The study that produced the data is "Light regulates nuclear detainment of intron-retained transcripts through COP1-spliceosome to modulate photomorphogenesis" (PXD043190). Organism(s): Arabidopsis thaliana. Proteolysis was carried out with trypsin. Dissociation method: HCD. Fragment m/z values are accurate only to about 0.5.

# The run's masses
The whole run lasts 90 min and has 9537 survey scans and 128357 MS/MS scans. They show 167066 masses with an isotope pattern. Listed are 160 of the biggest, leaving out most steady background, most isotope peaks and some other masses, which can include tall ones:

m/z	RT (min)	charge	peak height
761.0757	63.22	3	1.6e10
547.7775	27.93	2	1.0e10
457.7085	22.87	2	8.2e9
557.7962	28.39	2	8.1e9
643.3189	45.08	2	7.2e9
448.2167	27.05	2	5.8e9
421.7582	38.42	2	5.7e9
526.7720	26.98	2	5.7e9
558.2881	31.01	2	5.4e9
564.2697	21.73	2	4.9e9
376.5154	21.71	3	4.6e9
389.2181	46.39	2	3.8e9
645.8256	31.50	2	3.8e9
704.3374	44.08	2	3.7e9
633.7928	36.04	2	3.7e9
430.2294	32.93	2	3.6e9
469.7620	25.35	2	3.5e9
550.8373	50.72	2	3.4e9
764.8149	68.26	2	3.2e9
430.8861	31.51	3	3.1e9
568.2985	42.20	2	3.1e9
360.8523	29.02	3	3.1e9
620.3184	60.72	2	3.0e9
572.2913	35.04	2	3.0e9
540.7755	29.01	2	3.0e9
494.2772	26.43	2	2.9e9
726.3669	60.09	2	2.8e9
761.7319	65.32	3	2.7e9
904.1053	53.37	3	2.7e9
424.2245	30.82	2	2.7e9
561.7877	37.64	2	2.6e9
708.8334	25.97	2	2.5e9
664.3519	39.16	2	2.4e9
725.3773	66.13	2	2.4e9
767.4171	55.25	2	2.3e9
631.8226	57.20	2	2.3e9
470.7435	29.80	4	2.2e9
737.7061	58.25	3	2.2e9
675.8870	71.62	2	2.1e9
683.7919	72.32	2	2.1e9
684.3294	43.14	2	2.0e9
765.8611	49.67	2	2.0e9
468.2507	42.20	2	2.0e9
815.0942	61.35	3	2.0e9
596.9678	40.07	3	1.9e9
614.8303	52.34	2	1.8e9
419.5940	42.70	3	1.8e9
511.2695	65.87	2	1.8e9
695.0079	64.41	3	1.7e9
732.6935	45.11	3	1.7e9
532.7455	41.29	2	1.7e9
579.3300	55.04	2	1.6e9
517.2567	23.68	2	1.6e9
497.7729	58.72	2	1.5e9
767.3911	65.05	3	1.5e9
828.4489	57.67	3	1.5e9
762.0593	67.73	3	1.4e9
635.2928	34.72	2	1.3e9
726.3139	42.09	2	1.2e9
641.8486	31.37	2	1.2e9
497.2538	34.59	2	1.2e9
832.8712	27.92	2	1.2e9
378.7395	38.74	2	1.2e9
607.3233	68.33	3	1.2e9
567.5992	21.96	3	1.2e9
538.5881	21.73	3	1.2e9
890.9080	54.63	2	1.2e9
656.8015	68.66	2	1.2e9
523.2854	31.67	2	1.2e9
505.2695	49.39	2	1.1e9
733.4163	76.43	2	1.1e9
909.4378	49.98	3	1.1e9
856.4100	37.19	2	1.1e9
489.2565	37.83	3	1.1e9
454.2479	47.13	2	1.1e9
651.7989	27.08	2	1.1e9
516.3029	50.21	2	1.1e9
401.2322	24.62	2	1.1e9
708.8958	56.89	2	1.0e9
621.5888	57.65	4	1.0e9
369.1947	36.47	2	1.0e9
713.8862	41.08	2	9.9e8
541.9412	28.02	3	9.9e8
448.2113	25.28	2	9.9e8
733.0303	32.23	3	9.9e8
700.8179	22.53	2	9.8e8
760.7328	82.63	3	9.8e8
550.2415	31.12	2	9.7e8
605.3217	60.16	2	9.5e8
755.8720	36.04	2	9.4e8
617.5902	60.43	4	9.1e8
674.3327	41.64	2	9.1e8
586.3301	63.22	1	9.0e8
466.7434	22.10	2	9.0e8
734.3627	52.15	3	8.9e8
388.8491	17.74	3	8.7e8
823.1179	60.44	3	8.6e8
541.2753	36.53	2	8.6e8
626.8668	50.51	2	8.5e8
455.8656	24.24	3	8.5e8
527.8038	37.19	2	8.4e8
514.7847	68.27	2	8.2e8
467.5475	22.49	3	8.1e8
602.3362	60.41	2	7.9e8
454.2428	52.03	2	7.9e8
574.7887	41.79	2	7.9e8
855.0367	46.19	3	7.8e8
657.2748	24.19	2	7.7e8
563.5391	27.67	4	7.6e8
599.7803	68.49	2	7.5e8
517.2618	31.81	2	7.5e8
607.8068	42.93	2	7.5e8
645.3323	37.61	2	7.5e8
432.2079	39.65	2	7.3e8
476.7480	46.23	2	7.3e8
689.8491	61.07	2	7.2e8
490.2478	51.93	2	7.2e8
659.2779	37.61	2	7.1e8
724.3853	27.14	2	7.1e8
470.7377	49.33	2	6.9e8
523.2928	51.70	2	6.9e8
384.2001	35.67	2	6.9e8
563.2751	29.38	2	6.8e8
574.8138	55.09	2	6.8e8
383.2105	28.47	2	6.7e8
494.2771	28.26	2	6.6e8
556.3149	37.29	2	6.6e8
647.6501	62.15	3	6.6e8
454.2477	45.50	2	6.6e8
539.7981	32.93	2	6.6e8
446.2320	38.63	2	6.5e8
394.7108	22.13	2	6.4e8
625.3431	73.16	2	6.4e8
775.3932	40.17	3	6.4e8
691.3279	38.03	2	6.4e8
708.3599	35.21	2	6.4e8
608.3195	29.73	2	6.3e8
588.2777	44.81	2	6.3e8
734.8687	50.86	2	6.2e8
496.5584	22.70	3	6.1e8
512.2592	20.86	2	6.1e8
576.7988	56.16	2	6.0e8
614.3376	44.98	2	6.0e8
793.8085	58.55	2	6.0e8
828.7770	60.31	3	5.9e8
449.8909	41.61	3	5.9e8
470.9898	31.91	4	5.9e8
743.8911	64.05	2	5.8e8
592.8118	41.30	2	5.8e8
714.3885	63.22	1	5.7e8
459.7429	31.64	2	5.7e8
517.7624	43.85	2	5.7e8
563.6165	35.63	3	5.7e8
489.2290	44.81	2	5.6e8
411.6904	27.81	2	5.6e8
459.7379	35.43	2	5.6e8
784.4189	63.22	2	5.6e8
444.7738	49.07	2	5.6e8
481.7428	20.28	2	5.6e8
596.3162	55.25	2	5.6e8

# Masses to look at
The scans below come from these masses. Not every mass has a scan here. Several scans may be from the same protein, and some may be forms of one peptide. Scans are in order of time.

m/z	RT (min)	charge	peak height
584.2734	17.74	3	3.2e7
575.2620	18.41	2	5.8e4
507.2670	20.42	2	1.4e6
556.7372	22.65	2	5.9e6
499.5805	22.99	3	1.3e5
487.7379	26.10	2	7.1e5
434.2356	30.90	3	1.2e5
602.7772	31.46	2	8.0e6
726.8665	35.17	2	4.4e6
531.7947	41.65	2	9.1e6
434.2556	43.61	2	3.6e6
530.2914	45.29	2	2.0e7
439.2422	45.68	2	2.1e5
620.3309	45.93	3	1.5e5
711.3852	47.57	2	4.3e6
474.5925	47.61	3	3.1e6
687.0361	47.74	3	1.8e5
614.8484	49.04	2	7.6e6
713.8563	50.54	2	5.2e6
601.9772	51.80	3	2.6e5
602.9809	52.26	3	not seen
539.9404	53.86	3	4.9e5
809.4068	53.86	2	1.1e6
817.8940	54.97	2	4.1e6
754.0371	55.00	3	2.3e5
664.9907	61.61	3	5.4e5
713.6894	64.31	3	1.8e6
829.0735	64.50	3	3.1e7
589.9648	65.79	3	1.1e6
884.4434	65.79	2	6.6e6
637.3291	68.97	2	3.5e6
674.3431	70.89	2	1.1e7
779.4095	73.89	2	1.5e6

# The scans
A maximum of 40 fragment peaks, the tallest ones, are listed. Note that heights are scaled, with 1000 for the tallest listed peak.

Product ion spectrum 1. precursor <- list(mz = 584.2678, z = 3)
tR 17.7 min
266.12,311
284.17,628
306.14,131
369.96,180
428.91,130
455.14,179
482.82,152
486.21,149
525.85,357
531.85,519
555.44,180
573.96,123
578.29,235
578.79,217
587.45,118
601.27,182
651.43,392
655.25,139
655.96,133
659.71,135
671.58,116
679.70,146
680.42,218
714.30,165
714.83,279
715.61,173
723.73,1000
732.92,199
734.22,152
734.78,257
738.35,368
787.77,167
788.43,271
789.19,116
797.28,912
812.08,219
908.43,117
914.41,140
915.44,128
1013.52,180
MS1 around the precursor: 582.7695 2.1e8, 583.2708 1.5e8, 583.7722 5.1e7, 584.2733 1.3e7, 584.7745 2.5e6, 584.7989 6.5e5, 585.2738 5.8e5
First choice: SAFSGHQQAVHDSDHK (prob. 99%)
Source protein: Guanosine deaminase (GSDA, Q94BU8)
Peak annotations:
- y2, 284.17
- y4, 486.21
- y5, 601.27
- y6, 738.35
- y8, 908.43
- y8++, 455.14
- y11++, 651.43
- y12++, 679.70
- y13++, 723.73
- y13+++, 482.82
- y14++, 797.28
- y14+++, 531.85
- y15+++, 555.44
- b3, 306.14
- b9, 914.41
- b10, 1013.52
- b14++, 734.22
- y2-H2O, 266.12
- y10-H2O++, 573.96
- y13-H2O++, 714.30
- p-H2O+++, 578.29

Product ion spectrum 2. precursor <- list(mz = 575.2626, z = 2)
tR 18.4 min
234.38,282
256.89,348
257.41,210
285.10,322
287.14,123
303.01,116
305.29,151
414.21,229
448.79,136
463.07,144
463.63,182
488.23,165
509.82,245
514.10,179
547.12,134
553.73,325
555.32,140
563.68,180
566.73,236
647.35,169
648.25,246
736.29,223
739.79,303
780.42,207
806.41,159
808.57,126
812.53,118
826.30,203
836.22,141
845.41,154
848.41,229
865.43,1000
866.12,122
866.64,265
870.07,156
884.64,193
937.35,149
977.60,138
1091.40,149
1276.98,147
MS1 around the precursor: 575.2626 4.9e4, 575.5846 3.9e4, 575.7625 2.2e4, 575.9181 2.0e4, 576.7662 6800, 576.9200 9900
First choice: HFEASESGASK (prob. 95%)
Source protein: Eukaryotic translation initiation factor 5A-2 (ELF5A-2, Q93VP3)
Peak annotations:
- y2, 234.38
- y3, 305.29
- y8, 736.29
- y9, 865.43
- b2, 285.10
- b3, 414.21
- b8, 845.41
- y7-H2O, 647.35
- y7-NH3, 648.25
- y9-NH3, 848.41
- a2, 256.89

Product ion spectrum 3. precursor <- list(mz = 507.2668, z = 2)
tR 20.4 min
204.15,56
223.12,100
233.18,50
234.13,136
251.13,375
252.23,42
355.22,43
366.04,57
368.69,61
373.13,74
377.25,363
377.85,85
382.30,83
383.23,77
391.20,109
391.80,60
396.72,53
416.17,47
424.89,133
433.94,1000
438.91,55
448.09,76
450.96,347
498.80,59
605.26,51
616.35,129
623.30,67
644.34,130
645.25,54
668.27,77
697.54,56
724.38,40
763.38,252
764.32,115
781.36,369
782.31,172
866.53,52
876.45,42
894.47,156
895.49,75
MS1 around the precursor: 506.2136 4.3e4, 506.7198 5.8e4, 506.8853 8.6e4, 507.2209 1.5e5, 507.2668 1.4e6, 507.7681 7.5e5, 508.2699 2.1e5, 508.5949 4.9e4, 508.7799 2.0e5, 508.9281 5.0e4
First choice: LHDKETGIT (prob. 99%)
Source protein: Stromal processing peptidase, chloroplastic (SPP, Q9FIH8)
Peak annotations:
- y4, 391.20
- y7, 763.38
- y8++, 450.96
- b2, 251.13
- b3, 366.04
- b5, 623.30
- b6, 724.38
- b7, 781.36
- b8, 894.47
- b2-NH3, 234.13
- b5-H2O, 605.26
- b8-H2O, 876.45
- a2, 223.12
- a8, 866.53
- y7++ or b7-H2O++, 382.30
- b7 M+1, 782.31
- b8 M+1, 895.49

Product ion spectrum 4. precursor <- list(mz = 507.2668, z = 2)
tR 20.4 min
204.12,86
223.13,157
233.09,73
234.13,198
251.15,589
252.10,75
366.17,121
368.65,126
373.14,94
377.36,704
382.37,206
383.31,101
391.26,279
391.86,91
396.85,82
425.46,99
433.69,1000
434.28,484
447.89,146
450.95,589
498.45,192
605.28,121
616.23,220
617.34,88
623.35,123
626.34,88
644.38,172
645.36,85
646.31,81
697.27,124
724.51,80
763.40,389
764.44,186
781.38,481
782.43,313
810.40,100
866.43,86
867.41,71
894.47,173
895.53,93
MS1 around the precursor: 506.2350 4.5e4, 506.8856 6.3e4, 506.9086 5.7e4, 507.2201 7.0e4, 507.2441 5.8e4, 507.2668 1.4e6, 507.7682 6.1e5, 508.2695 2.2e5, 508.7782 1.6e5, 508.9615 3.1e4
Same precursor as scan 3 and at about the same time. Shared peaks include that scan's b3, b5, b6, b7, b8, y4, y7 and y8++.
First choice: LHDKETGIT (prob. 99%)
Source protein: Stromal processing peptidase, chloroplastic (SPP, Q9FIH8)
Peak annotations:
- y4, 391.26
- y7, 763.40
- y8++, 450.95
- b2, 251.15
- b3, 366.17
- b5, 623.35
- b6, 724.51
- b7, 781.38
- b8, 894.47
- b8++, 447.89
- b5-H2O, 605.28
- a2, 223.13
- a8, 866.43
- y7++ or b7-H2O++, 382.37
- p-H2O++, 498.45
- y7 M+1, 764.44
- b7 M+1, 782.43
- b8 M+1, 895.53

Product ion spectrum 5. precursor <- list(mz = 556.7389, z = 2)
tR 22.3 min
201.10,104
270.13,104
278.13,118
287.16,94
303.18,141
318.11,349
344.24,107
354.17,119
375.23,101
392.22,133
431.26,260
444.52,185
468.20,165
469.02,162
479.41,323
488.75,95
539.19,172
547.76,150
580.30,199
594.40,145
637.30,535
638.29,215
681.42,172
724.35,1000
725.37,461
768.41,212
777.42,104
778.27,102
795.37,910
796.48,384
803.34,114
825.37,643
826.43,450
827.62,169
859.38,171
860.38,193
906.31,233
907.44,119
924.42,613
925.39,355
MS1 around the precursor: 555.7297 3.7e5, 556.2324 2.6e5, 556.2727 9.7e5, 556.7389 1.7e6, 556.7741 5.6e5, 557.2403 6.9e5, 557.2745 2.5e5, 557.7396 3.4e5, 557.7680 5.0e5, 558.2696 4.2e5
First choice: GMEASGTSNMK (prob. 99%)
Source protein: Alpha-glucan phosphorylase 1 (PHS1, Q9LIB2) (or a close relative)
Peak annotations:
- y2, 278.13
- y3, 392.22
- y4, 479.41
- y5, 580.30
- y6, 637.30
- y7, 724.35
- y8, 795.37
- y9, 924.42
- b3, 318.11
- y3-NH3, 375.23
- p-H2O++, 547.76
- y6 M+1, 638.29
- y7 M+1, 725.37
- y8 M+1, 796.48
- y9 M+1, 925.39

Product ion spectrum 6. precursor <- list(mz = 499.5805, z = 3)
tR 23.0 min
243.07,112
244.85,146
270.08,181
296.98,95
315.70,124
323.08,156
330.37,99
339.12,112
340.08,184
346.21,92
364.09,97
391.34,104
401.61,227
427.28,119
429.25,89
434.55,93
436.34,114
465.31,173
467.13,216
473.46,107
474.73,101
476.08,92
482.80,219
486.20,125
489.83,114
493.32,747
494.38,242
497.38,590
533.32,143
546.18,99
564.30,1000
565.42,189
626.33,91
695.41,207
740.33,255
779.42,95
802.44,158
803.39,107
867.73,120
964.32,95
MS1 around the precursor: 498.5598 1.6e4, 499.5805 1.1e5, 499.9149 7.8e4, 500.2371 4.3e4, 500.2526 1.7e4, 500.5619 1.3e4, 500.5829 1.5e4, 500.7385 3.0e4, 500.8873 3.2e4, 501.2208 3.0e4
First choice: GHKPLPGDMAGSSSR (prob. 99%)
Source protein: Protein BRASSINAZOLE-RESISTANT 2 (BZR2, Q9LN63)
Peak annotations:
- y4, 436.34
- y5, 493.32
- y6, 564.30
- y7, 695.41
- y9++, 434.55
- y10, 964.32
- y10++, 482.80
- b5, 533.32
- b6++, 315.70
- b8, 802.44
- b9++, 467.13
- y5 M+1, 494.38
- y6 M+1, 565.42

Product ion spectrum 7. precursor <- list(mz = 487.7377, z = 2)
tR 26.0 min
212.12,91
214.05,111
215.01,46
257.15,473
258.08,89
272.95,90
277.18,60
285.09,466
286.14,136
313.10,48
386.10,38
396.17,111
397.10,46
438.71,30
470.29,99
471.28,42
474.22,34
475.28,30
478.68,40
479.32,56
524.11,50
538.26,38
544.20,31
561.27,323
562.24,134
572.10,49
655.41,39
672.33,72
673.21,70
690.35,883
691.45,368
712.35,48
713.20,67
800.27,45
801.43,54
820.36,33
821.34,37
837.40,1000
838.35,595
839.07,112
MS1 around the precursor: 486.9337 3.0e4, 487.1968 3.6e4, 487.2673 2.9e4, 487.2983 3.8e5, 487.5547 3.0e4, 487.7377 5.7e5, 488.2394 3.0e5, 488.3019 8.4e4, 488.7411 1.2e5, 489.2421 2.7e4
First choice: HFESAIDR (prob. 99%)
Source protein: ATP-dependent zinc metalloprotease FTSH 3, mitochondrial (FTSH3, Q84WU8)
Peak annotations:
- y4, 474.22
- y5, 561.27
- y6, 690.35
- y7, 837.40
- b2, 285.09
- b5, 572.10
- b7, 800.27
- y6-H2O, 672.33
- y7-NH3, 820.36
- b3-H2O, 396.17
- a2, 257.15
- p-H2O++, 478.68
- y5 M+1, 562.24
- y6 M+1, 691.45
- y7 M+1, 838.35

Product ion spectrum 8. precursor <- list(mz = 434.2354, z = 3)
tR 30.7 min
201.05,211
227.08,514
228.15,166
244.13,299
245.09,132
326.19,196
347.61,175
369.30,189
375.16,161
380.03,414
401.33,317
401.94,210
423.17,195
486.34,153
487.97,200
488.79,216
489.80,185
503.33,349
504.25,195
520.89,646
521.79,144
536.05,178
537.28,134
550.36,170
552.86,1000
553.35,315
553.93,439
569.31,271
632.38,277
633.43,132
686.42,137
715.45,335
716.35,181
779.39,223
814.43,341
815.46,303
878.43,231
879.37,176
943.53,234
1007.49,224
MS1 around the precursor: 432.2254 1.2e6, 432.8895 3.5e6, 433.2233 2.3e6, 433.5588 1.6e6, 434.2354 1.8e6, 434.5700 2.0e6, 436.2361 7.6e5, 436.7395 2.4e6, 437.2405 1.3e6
First choice: VPPEVM[Oxidation]ESIRK (prob. 99%)
Source protein: hypothetical protein (AT9943_LOCUS17567, A0A7G2F3G0)
Peak annotations:
- y4, 503.33
- y5, 632.38
- y6, 779.39
- y7, 878.43
- y8, 1007.49
- y9++, 552.86
- y10+++, 401.33
- b4, 423.17
- y4-NH3, 486.34
- b6-H2O++, 326.19
- y5 M+1, 633.43

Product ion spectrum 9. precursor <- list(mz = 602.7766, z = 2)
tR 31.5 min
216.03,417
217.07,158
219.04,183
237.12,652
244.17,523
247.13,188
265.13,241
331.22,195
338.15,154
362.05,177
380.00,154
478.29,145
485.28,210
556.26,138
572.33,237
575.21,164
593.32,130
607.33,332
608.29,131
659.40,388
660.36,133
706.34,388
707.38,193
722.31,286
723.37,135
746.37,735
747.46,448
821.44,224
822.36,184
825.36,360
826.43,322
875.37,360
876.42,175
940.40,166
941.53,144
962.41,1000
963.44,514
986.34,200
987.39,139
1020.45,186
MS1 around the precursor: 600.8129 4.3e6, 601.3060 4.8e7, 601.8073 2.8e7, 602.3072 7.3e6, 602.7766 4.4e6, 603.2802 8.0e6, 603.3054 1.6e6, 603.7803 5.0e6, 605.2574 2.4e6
First choice: YTDPTAHAEVT (prob. 55%)
Source protein: Guanosine deaminase (GSDA, Q94BU8), if the peptide is right
Peak annotations:
- y2, 219.04
- y5, 556.26
- y8, 825.36
- y9, 940.40
- b2, 265.13
- b3, 380.00
- b9, 986.34
- b2-H2O, 247.13
- b3-H2O, 362.05
- a2, 237.12
- b9 M+1, 987.39

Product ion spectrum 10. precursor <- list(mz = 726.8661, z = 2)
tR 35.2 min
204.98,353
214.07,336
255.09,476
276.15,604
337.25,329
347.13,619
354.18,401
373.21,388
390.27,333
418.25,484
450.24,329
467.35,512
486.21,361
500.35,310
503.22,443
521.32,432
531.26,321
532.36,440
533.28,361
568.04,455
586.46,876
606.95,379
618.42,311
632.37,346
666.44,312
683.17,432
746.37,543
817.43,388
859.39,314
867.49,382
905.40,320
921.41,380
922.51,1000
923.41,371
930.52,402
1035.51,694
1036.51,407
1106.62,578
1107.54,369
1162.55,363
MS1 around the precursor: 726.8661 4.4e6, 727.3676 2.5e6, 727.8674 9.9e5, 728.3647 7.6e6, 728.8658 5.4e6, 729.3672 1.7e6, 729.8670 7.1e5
First choice: AAGM[Oxidation]ALAQHPVVNAS (prob. 85%)
Source protein: Dihydrolipoyllysine-residue acetyltransferase component 4 of pyruvate dehydrogenase complex, chloroplastic (LTA2, Q9SQI8)
Peak annotations:
- y4, 390.27
- y6, 586.46
- y9, 922.51
- y10, 1035.51
- y11, 1106.62
- b4, 347.13
- b5, 418.25
- b6, 531.26
- b9, 867.49
- b12, 1162.55
- y9 M+1, 923.41
- y10 M+1, 1036.51
- y11 M+1, 1107.54

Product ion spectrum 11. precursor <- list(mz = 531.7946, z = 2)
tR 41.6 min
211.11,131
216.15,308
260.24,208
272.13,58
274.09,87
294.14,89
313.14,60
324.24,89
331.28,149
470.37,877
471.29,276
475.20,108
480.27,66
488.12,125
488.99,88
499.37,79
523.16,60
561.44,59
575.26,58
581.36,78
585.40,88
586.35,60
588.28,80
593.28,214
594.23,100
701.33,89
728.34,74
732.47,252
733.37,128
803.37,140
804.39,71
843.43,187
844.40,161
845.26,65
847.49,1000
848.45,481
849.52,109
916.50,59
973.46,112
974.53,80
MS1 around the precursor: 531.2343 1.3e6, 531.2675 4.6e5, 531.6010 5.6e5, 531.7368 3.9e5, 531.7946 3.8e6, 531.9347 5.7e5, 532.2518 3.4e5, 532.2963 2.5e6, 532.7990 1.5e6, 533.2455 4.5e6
First choice: SKDFDPLLK (prob. 99%)
Source protein: Protein MET1, chloroplastic (MET1, Q94BS2)
Peak annotations:
- y2, 260.24
- y4, 470.37
- y5, 585.40
- y6, 732.47
- y7, 847.49
- b2, 216.15
- b3, 331.28
- b5, 593.28
- b7, 803.37
- b8, 916.50
- b3-H2O, 313.14
- b5-H2O, 575.26
- y4 M+1, 471.29
- b5 M+1, 594.23
- y6 M+1, 733.37
- b7 M+1, 804.39
- y7 M+1, 848.45

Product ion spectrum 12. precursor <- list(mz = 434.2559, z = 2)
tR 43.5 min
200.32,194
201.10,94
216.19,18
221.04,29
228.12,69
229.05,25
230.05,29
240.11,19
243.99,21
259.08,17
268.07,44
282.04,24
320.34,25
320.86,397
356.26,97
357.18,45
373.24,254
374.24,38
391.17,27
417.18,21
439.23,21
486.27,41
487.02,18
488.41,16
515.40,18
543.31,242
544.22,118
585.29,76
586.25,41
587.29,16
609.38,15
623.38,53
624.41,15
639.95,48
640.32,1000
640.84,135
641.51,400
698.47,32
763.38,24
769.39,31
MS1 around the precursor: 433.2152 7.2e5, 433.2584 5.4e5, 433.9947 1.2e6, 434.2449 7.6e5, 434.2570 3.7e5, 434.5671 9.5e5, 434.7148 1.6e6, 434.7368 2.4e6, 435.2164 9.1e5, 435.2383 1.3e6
First choice: NLPGLPTR (prob. 99%)
Source protein: hypothetical protein (AT9943_LOCUS17567, A0A7G2F3G0)
Peak annotations:
- y3, 373.24
- y4, 486.27
- y5, 543.31
- y6, 640.32
- y6++, 320.86
- b2, 228.12
- y3-NH3, 356.26
- y6-NH3, 623.38
- a2, 200.32
- y3 M+1, 374.24
- y5 M+1, 544.22
- y6-NH3 M+1, 624.41

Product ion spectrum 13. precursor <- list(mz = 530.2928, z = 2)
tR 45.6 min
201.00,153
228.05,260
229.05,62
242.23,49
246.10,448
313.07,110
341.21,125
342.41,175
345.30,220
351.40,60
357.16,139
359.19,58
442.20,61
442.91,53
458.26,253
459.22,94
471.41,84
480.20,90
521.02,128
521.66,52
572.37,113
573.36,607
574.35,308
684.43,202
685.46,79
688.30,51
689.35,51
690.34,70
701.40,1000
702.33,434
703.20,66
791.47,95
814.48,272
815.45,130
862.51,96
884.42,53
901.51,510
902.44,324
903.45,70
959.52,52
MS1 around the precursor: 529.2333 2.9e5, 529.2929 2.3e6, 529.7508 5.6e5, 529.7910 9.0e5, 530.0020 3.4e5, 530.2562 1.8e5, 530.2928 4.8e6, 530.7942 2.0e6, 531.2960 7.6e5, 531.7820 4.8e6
First choice: SASLQDIVAR (prob. 99%)
Source protein: Alpha-glucan phosphorylase 1 (PHS1, Q9LIB2)
Peak annotations:
- y3, 345.30
- y4, 458.26
- y5, 573.36
- y6, 701.40
- y6++, 351.40
- y8, 901.51
- b4, 359.19
- y6-NH3, 684.43
- y6-H2O++, 342.41
- y8-NH3, 884.42
- b3-H2O, 228.05
- b4-H2O, 341.21
- b3 or y2, 246.10
- y7 or b8, 814.48
- y4 M+1, 459.22
- y5 M+1, 574.35
- y6-NH3 M+1, 685.46
- y6 M+1, 702.33
- y8 M+1, 902.44

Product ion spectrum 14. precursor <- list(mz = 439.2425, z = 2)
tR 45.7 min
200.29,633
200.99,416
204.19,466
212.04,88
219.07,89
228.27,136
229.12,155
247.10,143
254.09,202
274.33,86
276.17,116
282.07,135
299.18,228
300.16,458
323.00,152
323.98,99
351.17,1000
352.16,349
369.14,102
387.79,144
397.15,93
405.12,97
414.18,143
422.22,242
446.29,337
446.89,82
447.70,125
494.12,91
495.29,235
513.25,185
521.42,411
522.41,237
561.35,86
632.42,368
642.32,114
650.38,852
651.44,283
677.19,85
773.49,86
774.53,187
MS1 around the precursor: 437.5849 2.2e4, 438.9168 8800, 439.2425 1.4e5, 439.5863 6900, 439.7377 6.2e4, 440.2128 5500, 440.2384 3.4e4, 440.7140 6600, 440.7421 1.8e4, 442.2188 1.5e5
First choice: NIEAVFGK (prob. 90%)
Source protein: Stromal processing peptidase, chloroplastic (SPP, Q9FIH8)
Peak annotations:
- y2, 204.19
- y3, 351.17
- y5, 521.42
- y6, 650.38
- b2, 228.27
- a2, 200.29
- y3 M+1, 352.16
- y6 M+1, 651.44

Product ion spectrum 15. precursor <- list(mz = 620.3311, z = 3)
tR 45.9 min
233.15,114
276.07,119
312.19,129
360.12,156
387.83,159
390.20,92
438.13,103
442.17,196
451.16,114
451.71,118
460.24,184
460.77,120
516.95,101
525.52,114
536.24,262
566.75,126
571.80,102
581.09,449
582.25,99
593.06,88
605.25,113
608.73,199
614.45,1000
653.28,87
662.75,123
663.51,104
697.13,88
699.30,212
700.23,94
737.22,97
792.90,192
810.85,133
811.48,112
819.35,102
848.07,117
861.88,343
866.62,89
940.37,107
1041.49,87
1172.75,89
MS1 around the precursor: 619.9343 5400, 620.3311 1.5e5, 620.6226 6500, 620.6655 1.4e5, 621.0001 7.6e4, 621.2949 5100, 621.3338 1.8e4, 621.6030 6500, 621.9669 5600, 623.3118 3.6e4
First choice: HTNRLPVTIQYPYEK (prob. 99%)
Source protein: NAD(P)H-quinone oxidoreductase subunit I, chloroplastic (ndhI, P56755)
Peak annotations:
- y2, 276.07
- y4, 536.24
- y5, 699.30
- y7, 940.37
- y8, 1041.49
- y13++, 810.85
- y14++, 861.88
- b6++, 360.12
- b8++, 460.24
- b9++, 516.95
- b10++, 581.09
- b10+++, 387.83
- b11++, 662.75
- b11+++, 442.17
- b13++, 792.90
- b5-NH3, 605.25
- b8-H2O++, 451.16
- b11-H2O++, 653.28
- b14-H2O++, 848.07
- b10-H2O++ or b14+++, 571.80
- p-H2O+++, 614.45
- y5 M+1, 700.23

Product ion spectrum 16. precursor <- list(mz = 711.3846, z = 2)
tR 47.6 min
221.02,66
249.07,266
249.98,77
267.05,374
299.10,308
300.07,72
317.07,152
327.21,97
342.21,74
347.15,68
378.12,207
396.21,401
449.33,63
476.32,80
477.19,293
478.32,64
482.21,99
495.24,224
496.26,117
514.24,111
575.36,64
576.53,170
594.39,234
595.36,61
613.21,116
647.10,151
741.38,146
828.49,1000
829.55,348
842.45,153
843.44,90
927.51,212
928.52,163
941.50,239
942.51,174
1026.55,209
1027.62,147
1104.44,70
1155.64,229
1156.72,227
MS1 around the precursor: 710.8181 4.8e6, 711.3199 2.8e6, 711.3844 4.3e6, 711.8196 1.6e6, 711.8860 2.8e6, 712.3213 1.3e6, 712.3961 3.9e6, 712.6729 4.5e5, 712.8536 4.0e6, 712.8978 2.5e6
First choice: EHEVVPGVVESLK (prob. 99%)
Source protein: hypothetical protein (AT9943_LOCUS17567, A0A7G2F3G0) (or a close relative)
Peak annotations:
- y3, 347.15
- y4, 476.32
- y5, 575.36
- y8, 828.49
- y9, 927.51
- y10, 1026.55
- y11, 1155.64
- y12++, 647.10
- b2, 267.05
- b3, 396.21
- b4, 495.24
- b5, 594.39
- b2-H2O, 249.07
- b3-H2O, 378.12
- b4-H2O, 477.19
- b4-H2O M+1, 478.32
- b5 M+1, 595.36
- y8 M+1, 829.55
- y10 M+1, 1027.62

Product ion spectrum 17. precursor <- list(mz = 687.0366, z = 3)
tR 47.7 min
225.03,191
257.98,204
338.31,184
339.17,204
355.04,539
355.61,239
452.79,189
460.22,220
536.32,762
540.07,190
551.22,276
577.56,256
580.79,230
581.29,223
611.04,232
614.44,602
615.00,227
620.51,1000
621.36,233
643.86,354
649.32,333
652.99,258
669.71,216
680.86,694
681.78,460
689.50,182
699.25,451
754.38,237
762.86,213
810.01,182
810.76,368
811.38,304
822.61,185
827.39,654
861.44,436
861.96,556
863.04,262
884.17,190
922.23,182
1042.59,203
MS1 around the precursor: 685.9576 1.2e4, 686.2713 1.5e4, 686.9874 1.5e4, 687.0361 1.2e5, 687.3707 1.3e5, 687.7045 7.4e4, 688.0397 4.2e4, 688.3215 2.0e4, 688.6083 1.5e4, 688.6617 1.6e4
Compared with scan 15, this peptide measures about 200.12 Da heavier. The peaks in common include scan 15's y4, y5 and y14++. Shifted by that mass, divided by the ion's charge: scan 15's b6++ to 460.22 (b8++ here), b10++ to 680.86 (b12++ here), b11++ to 762.86 (b13++ here).
First choice: LSHTNRLPVTIQYPYEK (prob. 99%)
Source protein: NAD(P)H-quinone oxidoreductase subunit I, chloroplastic (ndhI, P56755)
Peak annotations:
- y4, 536.32
- y5, 699.25
- y6, 827.39
- y14++, 861.96
- y15+++, 620.51
- y16+++, 649.32
- b3, 338.31
- b6++, 355.04
- b7, 822.61
- b8++, 460.22
- b12++, 680.86
- b13++, 762.86
- b10-H2O++, 551.22
- y13++ or b14++, 810.76

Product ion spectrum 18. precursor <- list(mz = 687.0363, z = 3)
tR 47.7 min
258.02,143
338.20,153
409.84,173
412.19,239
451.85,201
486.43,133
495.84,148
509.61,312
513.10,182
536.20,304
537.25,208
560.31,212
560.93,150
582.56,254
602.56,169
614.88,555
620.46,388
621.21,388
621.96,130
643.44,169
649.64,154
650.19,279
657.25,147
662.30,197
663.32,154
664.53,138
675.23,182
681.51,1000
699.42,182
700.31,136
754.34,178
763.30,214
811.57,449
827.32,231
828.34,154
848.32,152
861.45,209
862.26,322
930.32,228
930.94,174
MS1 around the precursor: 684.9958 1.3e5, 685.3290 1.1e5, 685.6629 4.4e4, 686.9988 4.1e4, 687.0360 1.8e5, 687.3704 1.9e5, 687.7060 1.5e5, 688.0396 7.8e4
The same precursor as scan 17 and at about the same time. The peaks in common include scan 17's b3, y4, y5, y6 and y15+++.
First choice: LSHTNRLPVTIQYPYEK (prob. 99%)
Source protein: NAD(P)H-quinone oxidoreductase subunit I, chloroplastic (ndhI, P56755)
Peak annotations:
- y4, 536.20
- y5, 699.42
- y6, 827.32
- y14++, 861.45
- y15++, 930.32
- y15+++, 620.46
- b3, 338.20
- b9++, 509.61
- b10++, 560.31
- y2-H2O, 258.02
- y6 M+1, 828.34

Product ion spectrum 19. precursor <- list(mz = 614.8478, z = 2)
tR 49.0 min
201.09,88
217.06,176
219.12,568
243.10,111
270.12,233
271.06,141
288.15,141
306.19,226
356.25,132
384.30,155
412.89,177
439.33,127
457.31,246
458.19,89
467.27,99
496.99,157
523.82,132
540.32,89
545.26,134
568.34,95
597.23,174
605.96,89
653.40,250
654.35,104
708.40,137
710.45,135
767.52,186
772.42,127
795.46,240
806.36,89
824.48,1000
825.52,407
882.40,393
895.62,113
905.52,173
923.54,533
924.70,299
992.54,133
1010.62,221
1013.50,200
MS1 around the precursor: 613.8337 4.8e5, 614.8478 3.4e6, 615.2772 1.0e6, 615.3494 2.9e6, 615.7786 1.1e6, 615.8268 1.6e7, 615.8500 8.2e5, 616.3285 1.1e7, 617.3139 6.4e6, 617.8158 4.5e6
First choice: GGLKTPVGGGVSSL (prob. 99%)
Source protein: hypothetical protein (AT9943_LOCUS17567, A0A7G2F3G0) (or a close relative)
Peak annotations:
- y2, 219.12
- y3, 306.19
- y9, 772.42
- b4, 356.25
- b5, 457.31
- b7, 653.40
- b8, 710.45
- b9, 767.52
- b9++, 384.30
- b10, 824.48
- b10++, 412.89
- b11, 923.54
- b12, 1010.62
- y3-H2O, 288.15
- b5-H2O, 439.33
- b11-H2O, 905.52
- b12-H2O, 992.54
- p-H2O++, 605.96
- b5 M+1, 458.19
- b7 M+1, 654.35
- b10 M+1, 825.52
- b11 M+1, 924.70

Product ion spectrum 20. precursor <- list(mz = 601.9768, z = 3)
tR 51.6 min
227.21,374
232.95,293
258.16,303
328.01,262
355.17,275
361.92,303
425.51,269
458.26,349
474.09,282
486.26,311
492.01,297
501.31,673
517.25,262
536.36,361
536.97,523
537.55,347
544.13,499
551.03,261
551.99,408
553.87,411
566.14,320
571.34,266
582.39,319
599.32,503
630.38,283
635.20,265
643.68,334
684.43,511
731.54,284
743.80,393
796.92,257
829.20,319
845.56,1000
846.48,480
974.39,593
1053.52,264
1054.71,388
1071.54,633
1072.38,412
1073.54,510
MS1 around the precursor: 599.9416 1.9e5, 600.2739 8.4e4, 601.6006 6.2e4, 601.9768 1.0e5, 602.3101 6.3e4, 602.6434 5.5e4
First choice: VNSSIMTPENTELIQK (prob. 90%)
Source protein: Protein TRIGALACTOSYLDIACYLGLYCEROL 2, chloroplastic (TGD2, Q9LTR2)
Peak annotations:
- y5, 630.38
- y6, 731.54
- y7, 845.56
- y8, 974.39
- y9, 1071.54
- y9++, 536.36
- b10, 1073.54
- y9-H2O, 1053.52
- y4 or b5, 501.31
- y7 M+1, 846.48
- y9 M+1, 1072.38

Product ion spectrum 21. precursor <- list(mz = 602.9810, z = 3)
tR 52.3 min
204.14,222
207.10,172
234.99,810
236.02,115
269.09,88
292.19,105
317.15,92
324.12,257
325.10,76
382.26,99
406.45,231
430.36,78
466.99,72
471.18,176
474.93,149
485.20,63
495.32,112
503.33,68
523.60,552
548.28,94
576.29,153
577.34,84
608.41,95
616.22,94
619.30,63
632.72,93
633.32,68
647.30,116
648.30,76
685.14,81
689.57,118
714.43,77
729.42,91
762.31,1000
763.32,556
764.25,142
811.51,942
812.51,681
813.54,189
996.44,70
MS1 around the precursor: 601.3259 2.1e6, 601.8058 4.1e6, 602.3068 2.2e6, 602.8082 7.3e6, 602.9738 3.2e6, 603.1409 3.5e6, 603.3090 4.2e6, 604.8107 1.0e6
First choice: SGFFHADPHPGNILIGK (prob. 99%)
Source protein: Protein kinase superfamily protein (At4g24810, F4JRQ4)
Peak annotations:
- y2, 204.14
- y3, 317.15
- y7, 714.43
- y8, 811.51
- y8++, 406.45
- y9++, 474.93
- y10++, 523.60
- y12++, 616.22
- y13++, 685.14
- b3, 292.19
- b5, 576.29
- b6, 647.30
- b6++, 324.12
- b7, 762.31
- b9, 996.44
- b12++, 632.72
- b13++, 689.57
- a5, 548.28
- a6, 619.30
- b7 M+1, 763.32

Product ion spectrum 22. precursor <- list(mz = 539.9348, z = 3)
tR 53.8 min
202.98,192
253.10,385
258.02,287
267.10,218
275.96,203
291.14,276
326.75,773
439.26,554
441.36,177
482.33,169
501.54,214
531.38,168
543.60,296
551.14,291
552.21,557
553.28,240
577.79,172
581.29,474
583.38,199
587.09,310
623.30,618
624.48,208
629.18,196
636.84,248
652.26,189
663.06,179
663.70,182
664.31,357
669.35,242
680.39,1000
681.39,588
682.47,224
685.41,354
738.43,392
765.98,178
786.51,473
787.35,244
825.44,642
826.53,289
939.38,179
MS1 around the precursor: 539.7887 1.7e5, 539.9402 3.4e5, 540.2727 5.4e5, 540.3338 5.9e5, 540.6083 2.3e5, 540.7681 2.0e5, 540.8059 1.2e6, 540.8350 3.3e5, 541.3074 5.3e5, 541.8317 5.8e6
First choice: AWDHAVISDALYEK (prob. 99%)
Source protein: Serine carboxypeptidase-like 34 (SCPL34, Q0WPR4)
Peak annotations:
- y3, 439.26
- y4, 552.21
- y6, 738.43
- y7, 825.44
- b2, 258.02
- b5, 581.29
- b5++, 291.14
- b6, 680.39
- b12-H2O++, 663.06
- y5 or y11++, 623.30
- y4 M+1, 553.28
- y7 M+1, 826.53

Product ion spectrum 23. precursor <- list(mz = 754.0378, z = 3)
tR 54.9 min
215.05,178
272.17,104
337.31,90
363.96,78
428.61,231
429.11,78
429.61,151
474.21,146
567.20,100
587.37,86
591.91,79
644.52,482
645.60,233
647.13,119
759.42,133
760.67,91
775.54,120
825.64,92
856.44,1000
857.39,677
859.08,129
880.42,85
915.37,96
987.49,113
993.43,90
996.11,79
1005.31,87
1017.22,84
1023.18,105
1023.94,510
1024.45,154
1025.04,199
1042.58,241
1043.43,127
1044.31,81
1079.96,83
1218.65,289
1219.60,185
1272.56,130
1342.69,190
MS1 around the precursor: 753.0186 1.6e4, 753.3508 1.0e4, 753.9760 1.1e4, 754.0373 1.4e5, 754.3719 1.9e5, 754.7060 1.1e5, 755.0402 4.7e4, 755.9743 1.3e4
First choice: TLGPDEPHAAGTAWPDGIVAER (prob. 99%)
Source protein: Stromal processing peptidase, chloroplastic (SPP, Q9FIH8)
Peak annotations:
- y4, 474.21
- y5, 587.37
- y6, 644.52
- y7, 759.42
- y8, 856.44
- y8++, 429.11
- y9, 1042.58
- y13, 1342.69
- y20++, 1023.94
- y21++, 1079.96
- b2, 215.05
- b3, 272.17
- b13, 1218.65
- y9-H2O, 1024.45
- y17-NH3++ or y17-H2O++, 880.42
- y6 M+1, 645.60
- y8 M+1, 857.39
- b13 M+1, 1219.60

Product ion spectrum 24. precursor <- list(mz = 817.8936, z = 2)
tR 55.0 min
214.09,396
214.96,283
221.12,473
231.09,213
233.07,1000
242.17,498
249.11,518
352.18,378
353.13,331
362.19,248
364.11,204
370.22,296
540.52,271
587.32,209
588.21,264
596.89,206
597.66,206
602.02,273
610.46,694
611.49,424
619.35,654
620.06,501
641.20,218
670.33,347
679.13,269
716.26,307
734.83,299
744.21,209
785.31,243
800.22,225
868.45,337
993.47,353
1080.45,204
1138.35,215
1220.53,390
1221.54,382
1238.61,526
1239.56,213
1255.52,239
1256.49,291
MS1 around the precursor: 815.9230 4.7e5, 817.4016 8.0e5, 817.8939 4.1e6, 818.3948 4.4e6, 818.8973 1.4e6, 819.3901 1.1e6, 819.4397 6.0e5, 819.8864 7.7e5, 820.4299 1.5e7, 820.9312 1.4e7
First choice: QLQPHEYNSGTFTL (prob. 90%)
Source protein: Dihydrolipoyllysine-residue acetyltransferase component 4 of pyruvate dehydrogenase complex, chloroplastic (LTA2, Q9SQI8)
Peak annotations:
- y2, 233.07
- b2, 242.17
- b3, 370.22
- b11, 1255.52
- y3-H2O, 362.19
- b3-H2O, 352.18
- b5-NH3, 587.32
- b6-NH3, 716.26
- b9-NH3, 1080.45
- a2, 214.09

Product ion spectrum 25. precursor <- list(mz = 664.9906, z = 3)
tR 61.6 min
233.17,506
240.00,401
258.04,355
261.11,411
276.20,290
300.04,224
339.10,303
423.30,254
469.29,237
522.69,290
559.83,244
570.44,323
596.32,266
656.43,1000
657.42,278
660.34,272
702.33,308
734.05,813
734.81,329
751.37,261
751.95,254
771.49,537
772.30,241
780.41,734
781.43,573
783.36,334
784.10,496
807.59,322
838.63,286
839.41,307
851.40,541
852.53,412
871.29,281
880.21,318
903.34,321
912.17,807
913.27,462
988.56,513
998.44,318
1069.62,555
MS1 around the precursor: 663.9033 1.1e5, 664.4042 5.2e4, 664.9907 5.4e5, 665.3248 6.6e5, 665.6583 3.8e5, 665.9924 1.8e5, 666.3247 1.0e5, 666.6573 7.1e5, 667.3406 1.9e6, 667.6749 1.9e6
First choice: AVEQVM[Oxidation]EAMHAPIFFEK (prob. 95%)
Source protein: hypothetical protein (AT9943_LOCUS17567, A0A7G2F3G0)
Peak annotations:
- y2, 276.20
- y3, 423.30
- y4, 570.44
- y6, 780.41
- y7, 851.40
- y8, 988.56
- y11++, 660.34
- y12++, 734.05
- y13++, 783.36
- y13+++, 522.69
- y15++, 912.17
- b3, 300.04
- y14-H2O++, 838.63

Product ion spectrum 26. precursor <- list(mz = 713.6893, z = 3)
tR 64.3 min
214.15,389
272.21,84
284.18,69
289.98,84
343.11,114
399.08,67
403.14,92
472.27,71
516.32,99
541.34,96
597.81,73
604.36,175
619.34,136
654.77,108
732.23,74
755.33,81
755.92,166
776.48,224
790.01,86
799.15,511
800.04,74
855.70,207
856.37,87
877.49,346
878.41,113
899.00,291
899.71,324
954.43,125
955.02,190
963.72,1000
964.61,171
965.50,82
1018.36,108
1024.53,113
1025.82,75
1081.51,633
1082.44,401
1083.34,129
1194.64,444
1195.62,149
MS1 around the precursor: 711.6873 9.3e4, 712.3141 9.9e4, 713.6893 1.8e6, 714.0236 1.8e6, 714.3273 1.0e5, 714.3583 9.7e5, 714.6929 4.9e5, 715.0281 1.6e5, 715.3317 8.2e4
First choice: NVESISSDILGFTGDEATRK (prob. 99%)
Source protein: Protein TRIGALACTOSYLDIACYLGLYCEROL 2, chloroplastic (TGD2, Q9LTR2)
Peak annotations:
- y5, 604.36
- y7, 776.48
- y8, 877.49
- y9, 1024.53
- y10, 1081.51
- y10++, 541.34
- y11, 1194.64
- y11++, 597.81
- y11+++, 399.08
- y12++, 654.77
- y14++, 755.33
- y15++, 799.15
- y16++, 855.70
- y17++, 899.00
- y18++, 963.72
- b2, 214.15
- b3, 343.11
- b5++, 272.21
- y15-H2O++, 790.01
- y8 M+1, 878.41
- y10 M+1, 1082.44
- y11 M+1, 1195.62

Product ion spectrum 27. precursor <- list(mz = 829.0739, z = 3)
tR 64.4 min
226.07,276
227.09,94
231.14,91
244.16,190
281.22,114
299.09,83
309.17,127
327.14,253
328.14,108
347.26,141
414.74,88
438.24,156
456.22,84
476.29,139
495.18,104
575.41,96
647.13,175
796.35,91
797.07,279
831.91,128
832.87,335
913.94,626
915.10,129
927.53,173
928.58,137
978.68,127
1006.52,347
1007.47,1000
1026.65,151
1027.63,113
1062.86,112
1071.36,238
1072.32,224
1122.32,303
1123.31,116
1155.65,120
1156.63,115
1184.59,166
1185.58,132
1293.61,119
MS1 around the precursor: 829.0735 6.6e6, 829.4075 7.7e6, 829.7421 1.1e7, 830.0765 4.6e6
Relative to scan 16, this peptide measures about 1063.45 Da heavier. Shared peaks include that scan's y3, y4, y5, y9, y10, y11 and y12++.
First choice: ENTEGEYAGLEHEVVPGVVESLK (prob. 99%)
Source protein: hypothetical protein (AT9943_LOCUS17567, A0A7G2F3G0) (or a close relative)
Peak annotations:
- y3, 347.26
- y4, 476.29
- y5, 575.41
- y8++, 414.74
- y9, 927.53
- y10, 1026.65
- y11, 1155.65
- y12++, 647.13
- y15++, 796.35
- y16++, 831.91
- y17++, 913.94
- y19++, 1006.52
- y20++, 1071.36
- b2, 244.16
- b2-H2O, 226.07
- b3-H2O, 327.14
- b4-H2O, 456.22
- y10 M+1, 1027.63

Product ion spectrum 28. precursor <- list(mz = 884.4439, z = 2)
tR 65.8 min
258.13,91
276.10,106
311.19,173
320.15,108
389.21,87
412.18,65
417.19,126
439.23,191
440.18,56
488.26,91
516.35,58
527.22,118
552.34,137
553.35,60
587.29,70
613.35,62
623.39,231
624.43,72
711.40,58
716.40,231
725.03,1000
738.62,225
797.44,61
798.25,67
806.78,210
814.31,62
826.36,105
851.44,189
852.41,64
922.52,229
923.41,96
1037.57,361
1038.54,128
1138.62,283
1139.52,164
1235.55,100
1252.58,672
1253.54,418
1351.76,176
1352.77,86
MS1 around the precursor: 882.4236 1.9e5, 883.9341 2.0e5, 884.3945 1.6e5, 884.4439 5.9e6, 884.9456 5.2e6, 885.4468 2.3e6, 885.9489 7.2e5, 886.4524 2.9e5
First choice: VGYPVNTDALDALYEK (prob. 99%)
Source protein: Dihydrolipoyllysine-residue acetyltransferase component 4 of pyruvate dehydrogenase complex, chloroplastic (LTA2, Q9SQI8)
Peak annotations:
- y2, 276.10
- y3, 439.23
- y4, 552.34
- y5, 623.39
- y7, 851.44
- y8, 922.52
- y9, 1037.57
- y10, 1138.62
- y11, 1252.58
- y12, 1351.76
- y13++, 725.03
- b3, 320.15
- b4, 417.19
- b5, 516.35
- y2-H2O, 258.13
- y11-NH3, 1235.55
- y14-H2O++, 797.44
- b6-NH3, 613.35
- a4, 389.21
- a5, 488.26
- y3 M+1, 440.18
- y4 M+1, 553.35
- y5 M+1, 624.43
- y7 M+1, 852.41
- y8 M+1, 923.41
- y9 M+1, 1038.54
- y10 M+1, 1139.52
- y11 M+1, 1253.54
- y12 M+1, 1352.77

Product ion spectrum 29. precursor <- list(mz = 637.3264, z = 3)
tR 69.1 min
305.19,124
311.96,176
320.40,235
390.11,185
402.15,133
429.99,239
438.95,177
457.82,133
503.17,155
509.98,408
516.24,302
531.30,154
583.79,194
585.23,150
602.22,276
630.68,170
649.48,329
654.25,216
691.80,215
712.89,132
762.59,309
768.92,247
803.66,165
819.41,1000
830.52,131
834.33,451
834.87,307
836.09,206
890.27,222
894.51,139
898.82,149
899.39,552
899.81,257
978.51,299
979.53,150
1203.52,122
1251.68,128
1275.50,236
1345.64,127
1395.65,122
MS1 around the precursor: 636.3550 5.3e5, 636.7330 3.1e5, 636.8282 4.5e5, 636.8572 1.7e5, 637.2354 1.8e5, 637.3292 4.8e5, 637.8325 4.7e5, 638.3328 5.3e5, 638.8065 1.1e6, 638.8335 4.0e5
First choice: none found

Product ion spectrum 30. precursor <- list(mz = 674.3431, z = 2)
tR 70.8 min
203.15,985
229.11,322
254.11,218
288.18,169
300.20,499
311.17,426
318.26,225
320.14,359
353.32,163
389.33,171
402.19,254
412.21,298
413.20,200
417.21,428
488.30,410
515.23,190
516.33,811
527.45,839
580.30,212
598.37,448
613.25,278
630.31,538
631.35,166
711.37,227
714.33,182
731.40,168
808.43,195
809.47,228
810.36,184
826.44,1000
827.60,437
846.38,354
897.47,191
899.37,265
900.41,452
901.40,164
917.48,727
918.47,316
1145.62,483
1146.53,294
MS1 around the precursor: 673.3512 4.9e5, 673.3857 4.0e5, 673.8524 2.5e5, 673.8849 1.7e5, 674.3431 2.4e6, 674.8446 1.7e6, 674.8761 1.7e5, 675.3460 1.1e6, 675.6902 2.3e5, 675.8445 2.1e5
Against scan 28, the neutral mass is about 420.20 Da lighter. Shared peaks include that scan's b3, b4 and b5. Shifted by that mass: that scan's y5 to 203.15 (y2 here).
First choice: VGYPVNTDALDAL (prob. 99%)
Source protein: Dihydrolipoyllysine-residue acetyltransferase component 4 of pyruvate dehydrogenase complex, chloroplastic (LTA2, Q9SQI8)
Peak annotations:
- y2, 203.15
- y3, 318.26
- b3, 320.14
- b4, 417.21
- b5, 516.33
- b6, 630.31
- b7, 731.40
- b8, 846.38
- b9, 917.48
- b11, 1145.62
- b6-NH3, 613.25
- b7-NH3, 714.33
- b9-H2O, 899.37
- b9-NH3, 900.41
- a4, 389.33
- a5, 488.30
- b6 M+1, 631.35
- b9-NH3 M+1, 901.40
- b9 M+1, 918.47
- b11 M+1, 1146.53

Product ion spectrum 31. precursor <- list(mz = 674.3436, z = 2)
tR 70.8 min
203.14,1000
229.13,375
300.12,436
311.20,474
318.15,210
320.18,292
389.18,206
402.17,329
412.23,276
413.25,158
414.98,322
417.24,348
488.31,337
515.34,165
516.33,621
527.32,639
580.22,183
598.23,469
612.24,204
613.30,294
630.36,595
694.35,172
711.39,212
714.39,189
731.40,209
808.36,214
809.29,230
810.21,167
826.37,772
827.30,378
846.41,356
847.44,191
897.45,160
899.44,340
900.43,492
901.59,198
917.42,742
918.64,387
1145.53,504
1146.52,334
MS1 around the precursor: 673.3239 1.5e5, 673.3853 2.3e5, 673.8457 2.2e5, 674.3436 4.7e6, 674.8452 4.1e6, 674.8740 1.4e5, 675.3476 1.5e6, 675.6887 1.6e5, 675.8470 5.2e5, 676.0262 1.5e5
The same precursor as scan 30 and at about the same time. The peaks in common include that scan's b5, b6, b7, b8, b9, b11, y2 and y3.
First choice: VGYPVNTDALDAL (prob. 99%)
Source protein: Dihydrolipoyllysine-residue acetyltransferase component 4 of pyruvate dehydrogenase complex, chloroplastic (LTA2, Q9SQI8)
Peak annotations:
- y2, 203.14
- y3, 318.15
- b3, 320.18
- b4, 417.24
- b5, 516.33
- b6, 630.36
- b7, 731.40
- b8, 846.41
- b9, 917.42
- b11, 1145.53
- b6-H2O, 612.24
- b6-NH3, 613.30
- b7-NH3, 714.39
- b9-H2O, 899.44
- b9-NH3, 900.43
- a4, 389.18
- a5, 488.31
- b8 M+1, 847.44
- b9-NH3 M+1, 901.59
- b11 M+1, 1146.52

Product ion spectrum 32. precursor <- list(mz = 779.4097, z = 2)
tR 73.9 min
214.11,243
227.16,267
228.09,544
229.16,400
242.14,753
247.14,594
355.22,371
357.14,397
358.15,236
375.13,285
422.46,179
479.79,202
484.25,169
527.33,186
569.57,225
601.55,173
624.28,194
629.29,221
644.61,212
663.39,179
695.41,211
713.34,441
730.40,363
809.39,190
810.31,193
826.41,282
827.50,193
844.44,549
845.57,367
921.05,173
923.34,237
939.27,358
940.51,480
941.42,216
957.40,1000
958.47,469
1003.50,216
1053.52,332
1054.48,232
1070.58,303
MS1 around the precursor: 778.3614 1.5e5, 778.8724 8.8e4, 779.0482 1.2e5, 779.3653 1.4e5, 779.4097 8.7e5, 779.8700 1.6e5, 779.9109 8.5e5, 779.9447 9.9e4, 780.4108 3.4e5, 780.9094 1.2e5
First choice: no confident match

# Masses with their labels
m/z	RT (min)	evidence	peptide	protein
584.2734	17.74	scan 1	SAFSGHQQAVHDSDHK	GSDA
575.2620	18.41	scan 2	HFEASESGASK	ELF5A-2
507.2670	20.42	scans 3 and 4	LHDKETGIT	SPP
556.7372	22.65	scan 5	GMEASGTSNMK	PHS1 (or a close relative)
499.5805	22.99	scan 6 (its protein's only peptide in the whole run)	GHKPLPGDMAGSSSR	BZR2 (rests on one peptide)
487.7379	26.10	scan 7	HFESAIDR	FTSH3
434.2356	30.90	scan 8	VPPEVM[Oxidation]ESIRK	hypothetical protein (A0A7G2F3G0)
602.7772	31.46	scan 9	YTDPTAHAEVT (uncertain)	GSDA, if the peptide is right
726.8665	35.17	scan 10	AAGM[Oxidation]ALAQHPVVNAS	LTA2
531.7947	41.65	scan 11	SKDFDPLLK	MET1
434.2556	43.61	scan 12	NLPGLPTR	hypothetical protein (A0A7G2F3G0)
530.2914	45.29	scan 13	SASLQDIVAR	PHS1
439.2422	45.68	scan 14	NIEAVFGK	SPP
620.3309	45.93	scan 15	HTNRLPVTIQYPYEK	ndhI
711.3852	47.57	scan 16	EHEVVPGVVESLK	hypothetical protein (A0A7G2F3G0) (or a close relative)
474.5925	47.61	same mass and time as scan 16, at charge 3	EHEVVPGVVESLK	hypothetical protein (A0A7G2F3G0) (or a close relative)
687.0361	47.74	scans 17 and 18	LSHTNRLPVTIQYPYEK	ndhI
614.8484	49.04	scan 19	GGLKTPVGGGVSSL	hypothetical protein (A0A7G2F3G0) (or a close relative)
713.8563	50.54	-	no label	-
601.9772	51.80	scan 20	VNSSIMTPENTELIQK	TGD2
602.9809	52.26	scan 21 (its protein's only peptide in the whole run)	SGFFHADPHPGNILIGK	Protein kinase superfamily protein (F4JRQ4) (rests on one peptide)
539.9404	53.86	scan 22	AWDHAVISDALYEK	SCPL34
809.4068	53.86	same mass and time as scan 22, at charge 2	AWDHAVISDALYEK	SCPL34
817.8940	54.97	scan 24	QLQPHEYNSGTFTL	LTA2
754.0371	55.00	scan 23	TLGPDEPHAAGTAWPDGIVAER	SPP
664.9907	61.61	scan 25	AVEQVM[Oxidation]EAMHAPIFFEK	hypothetical protein (A0A7G2F3G0)
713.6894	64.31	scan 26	NVESISSDILGFTGDEATRK	TGD2
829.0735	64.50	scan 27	ENTEGEYAGLEHEVVPGVVESLK	hypothetical protein (A0A7G2F3G0) (or a close relative)
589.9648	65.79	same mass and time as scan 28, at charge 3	VGYPVNTDALDALYEK	LTA2
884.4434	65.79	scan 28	VGYPVNTDALDALYEK	LTA2
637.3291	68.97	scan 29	no label	-
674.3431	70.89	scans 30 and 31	VGYPVNTDALDAL	LTA2
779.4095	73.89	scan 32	no label	-

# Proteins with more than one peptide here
- Scans 3, 4, 14 and 23: 3 peptides of Stromal processing peptidase, chloroplastic (SPP, Q9FIH8). These scans cover residues 145-166, 396-403 and 755-763 of its 1265 residues.
- Scans 5 and 13: 2 peptides of Alpha-glucan phosphorylase 1 (PHS1, Q9LIB2). These scans cover residues 372-381 and 798-808 of its 962 residues. 1 of the peptides could also come from a close relative.
- Scans 8, 12, 16, 19, 25 and 27: 6 peptides of hypothetical protein (AT9943_LOCUS17567, A0A7G2F3G0). These scans cover residues 55-71, 81-91, 98-111, 130-137 and 148-170 of its 752 residues. 3 of the peptides could also come from a close relative.
- Scans 10, 24, 28, 30 and 31: 4 peptides of Dihydrolipoyllysine-residue acetyltransferase component 4 of pyruvate dehydrogenase complex, chloroplastic (LTA2, Q9SQI8). These scans cover residues 286-301, 316-330 and 386-399 of its 480 residues.
- Scans 15, 17 and 18: 2 peptides of NAD(P)H-quinone oxidoreductase subunit I, chloroplastic (ndhI, P56755). These scans cover residues 30-46 of its 172 residues.
- Scans 20 and 26: 2 peptides of Protein TRIGALACTOSYLDIACYLGLYCEROL 2, chloroplastic (TGD2, Q9LTR2). These scans cover residues 323-338 and 349-368 of its 381 residues.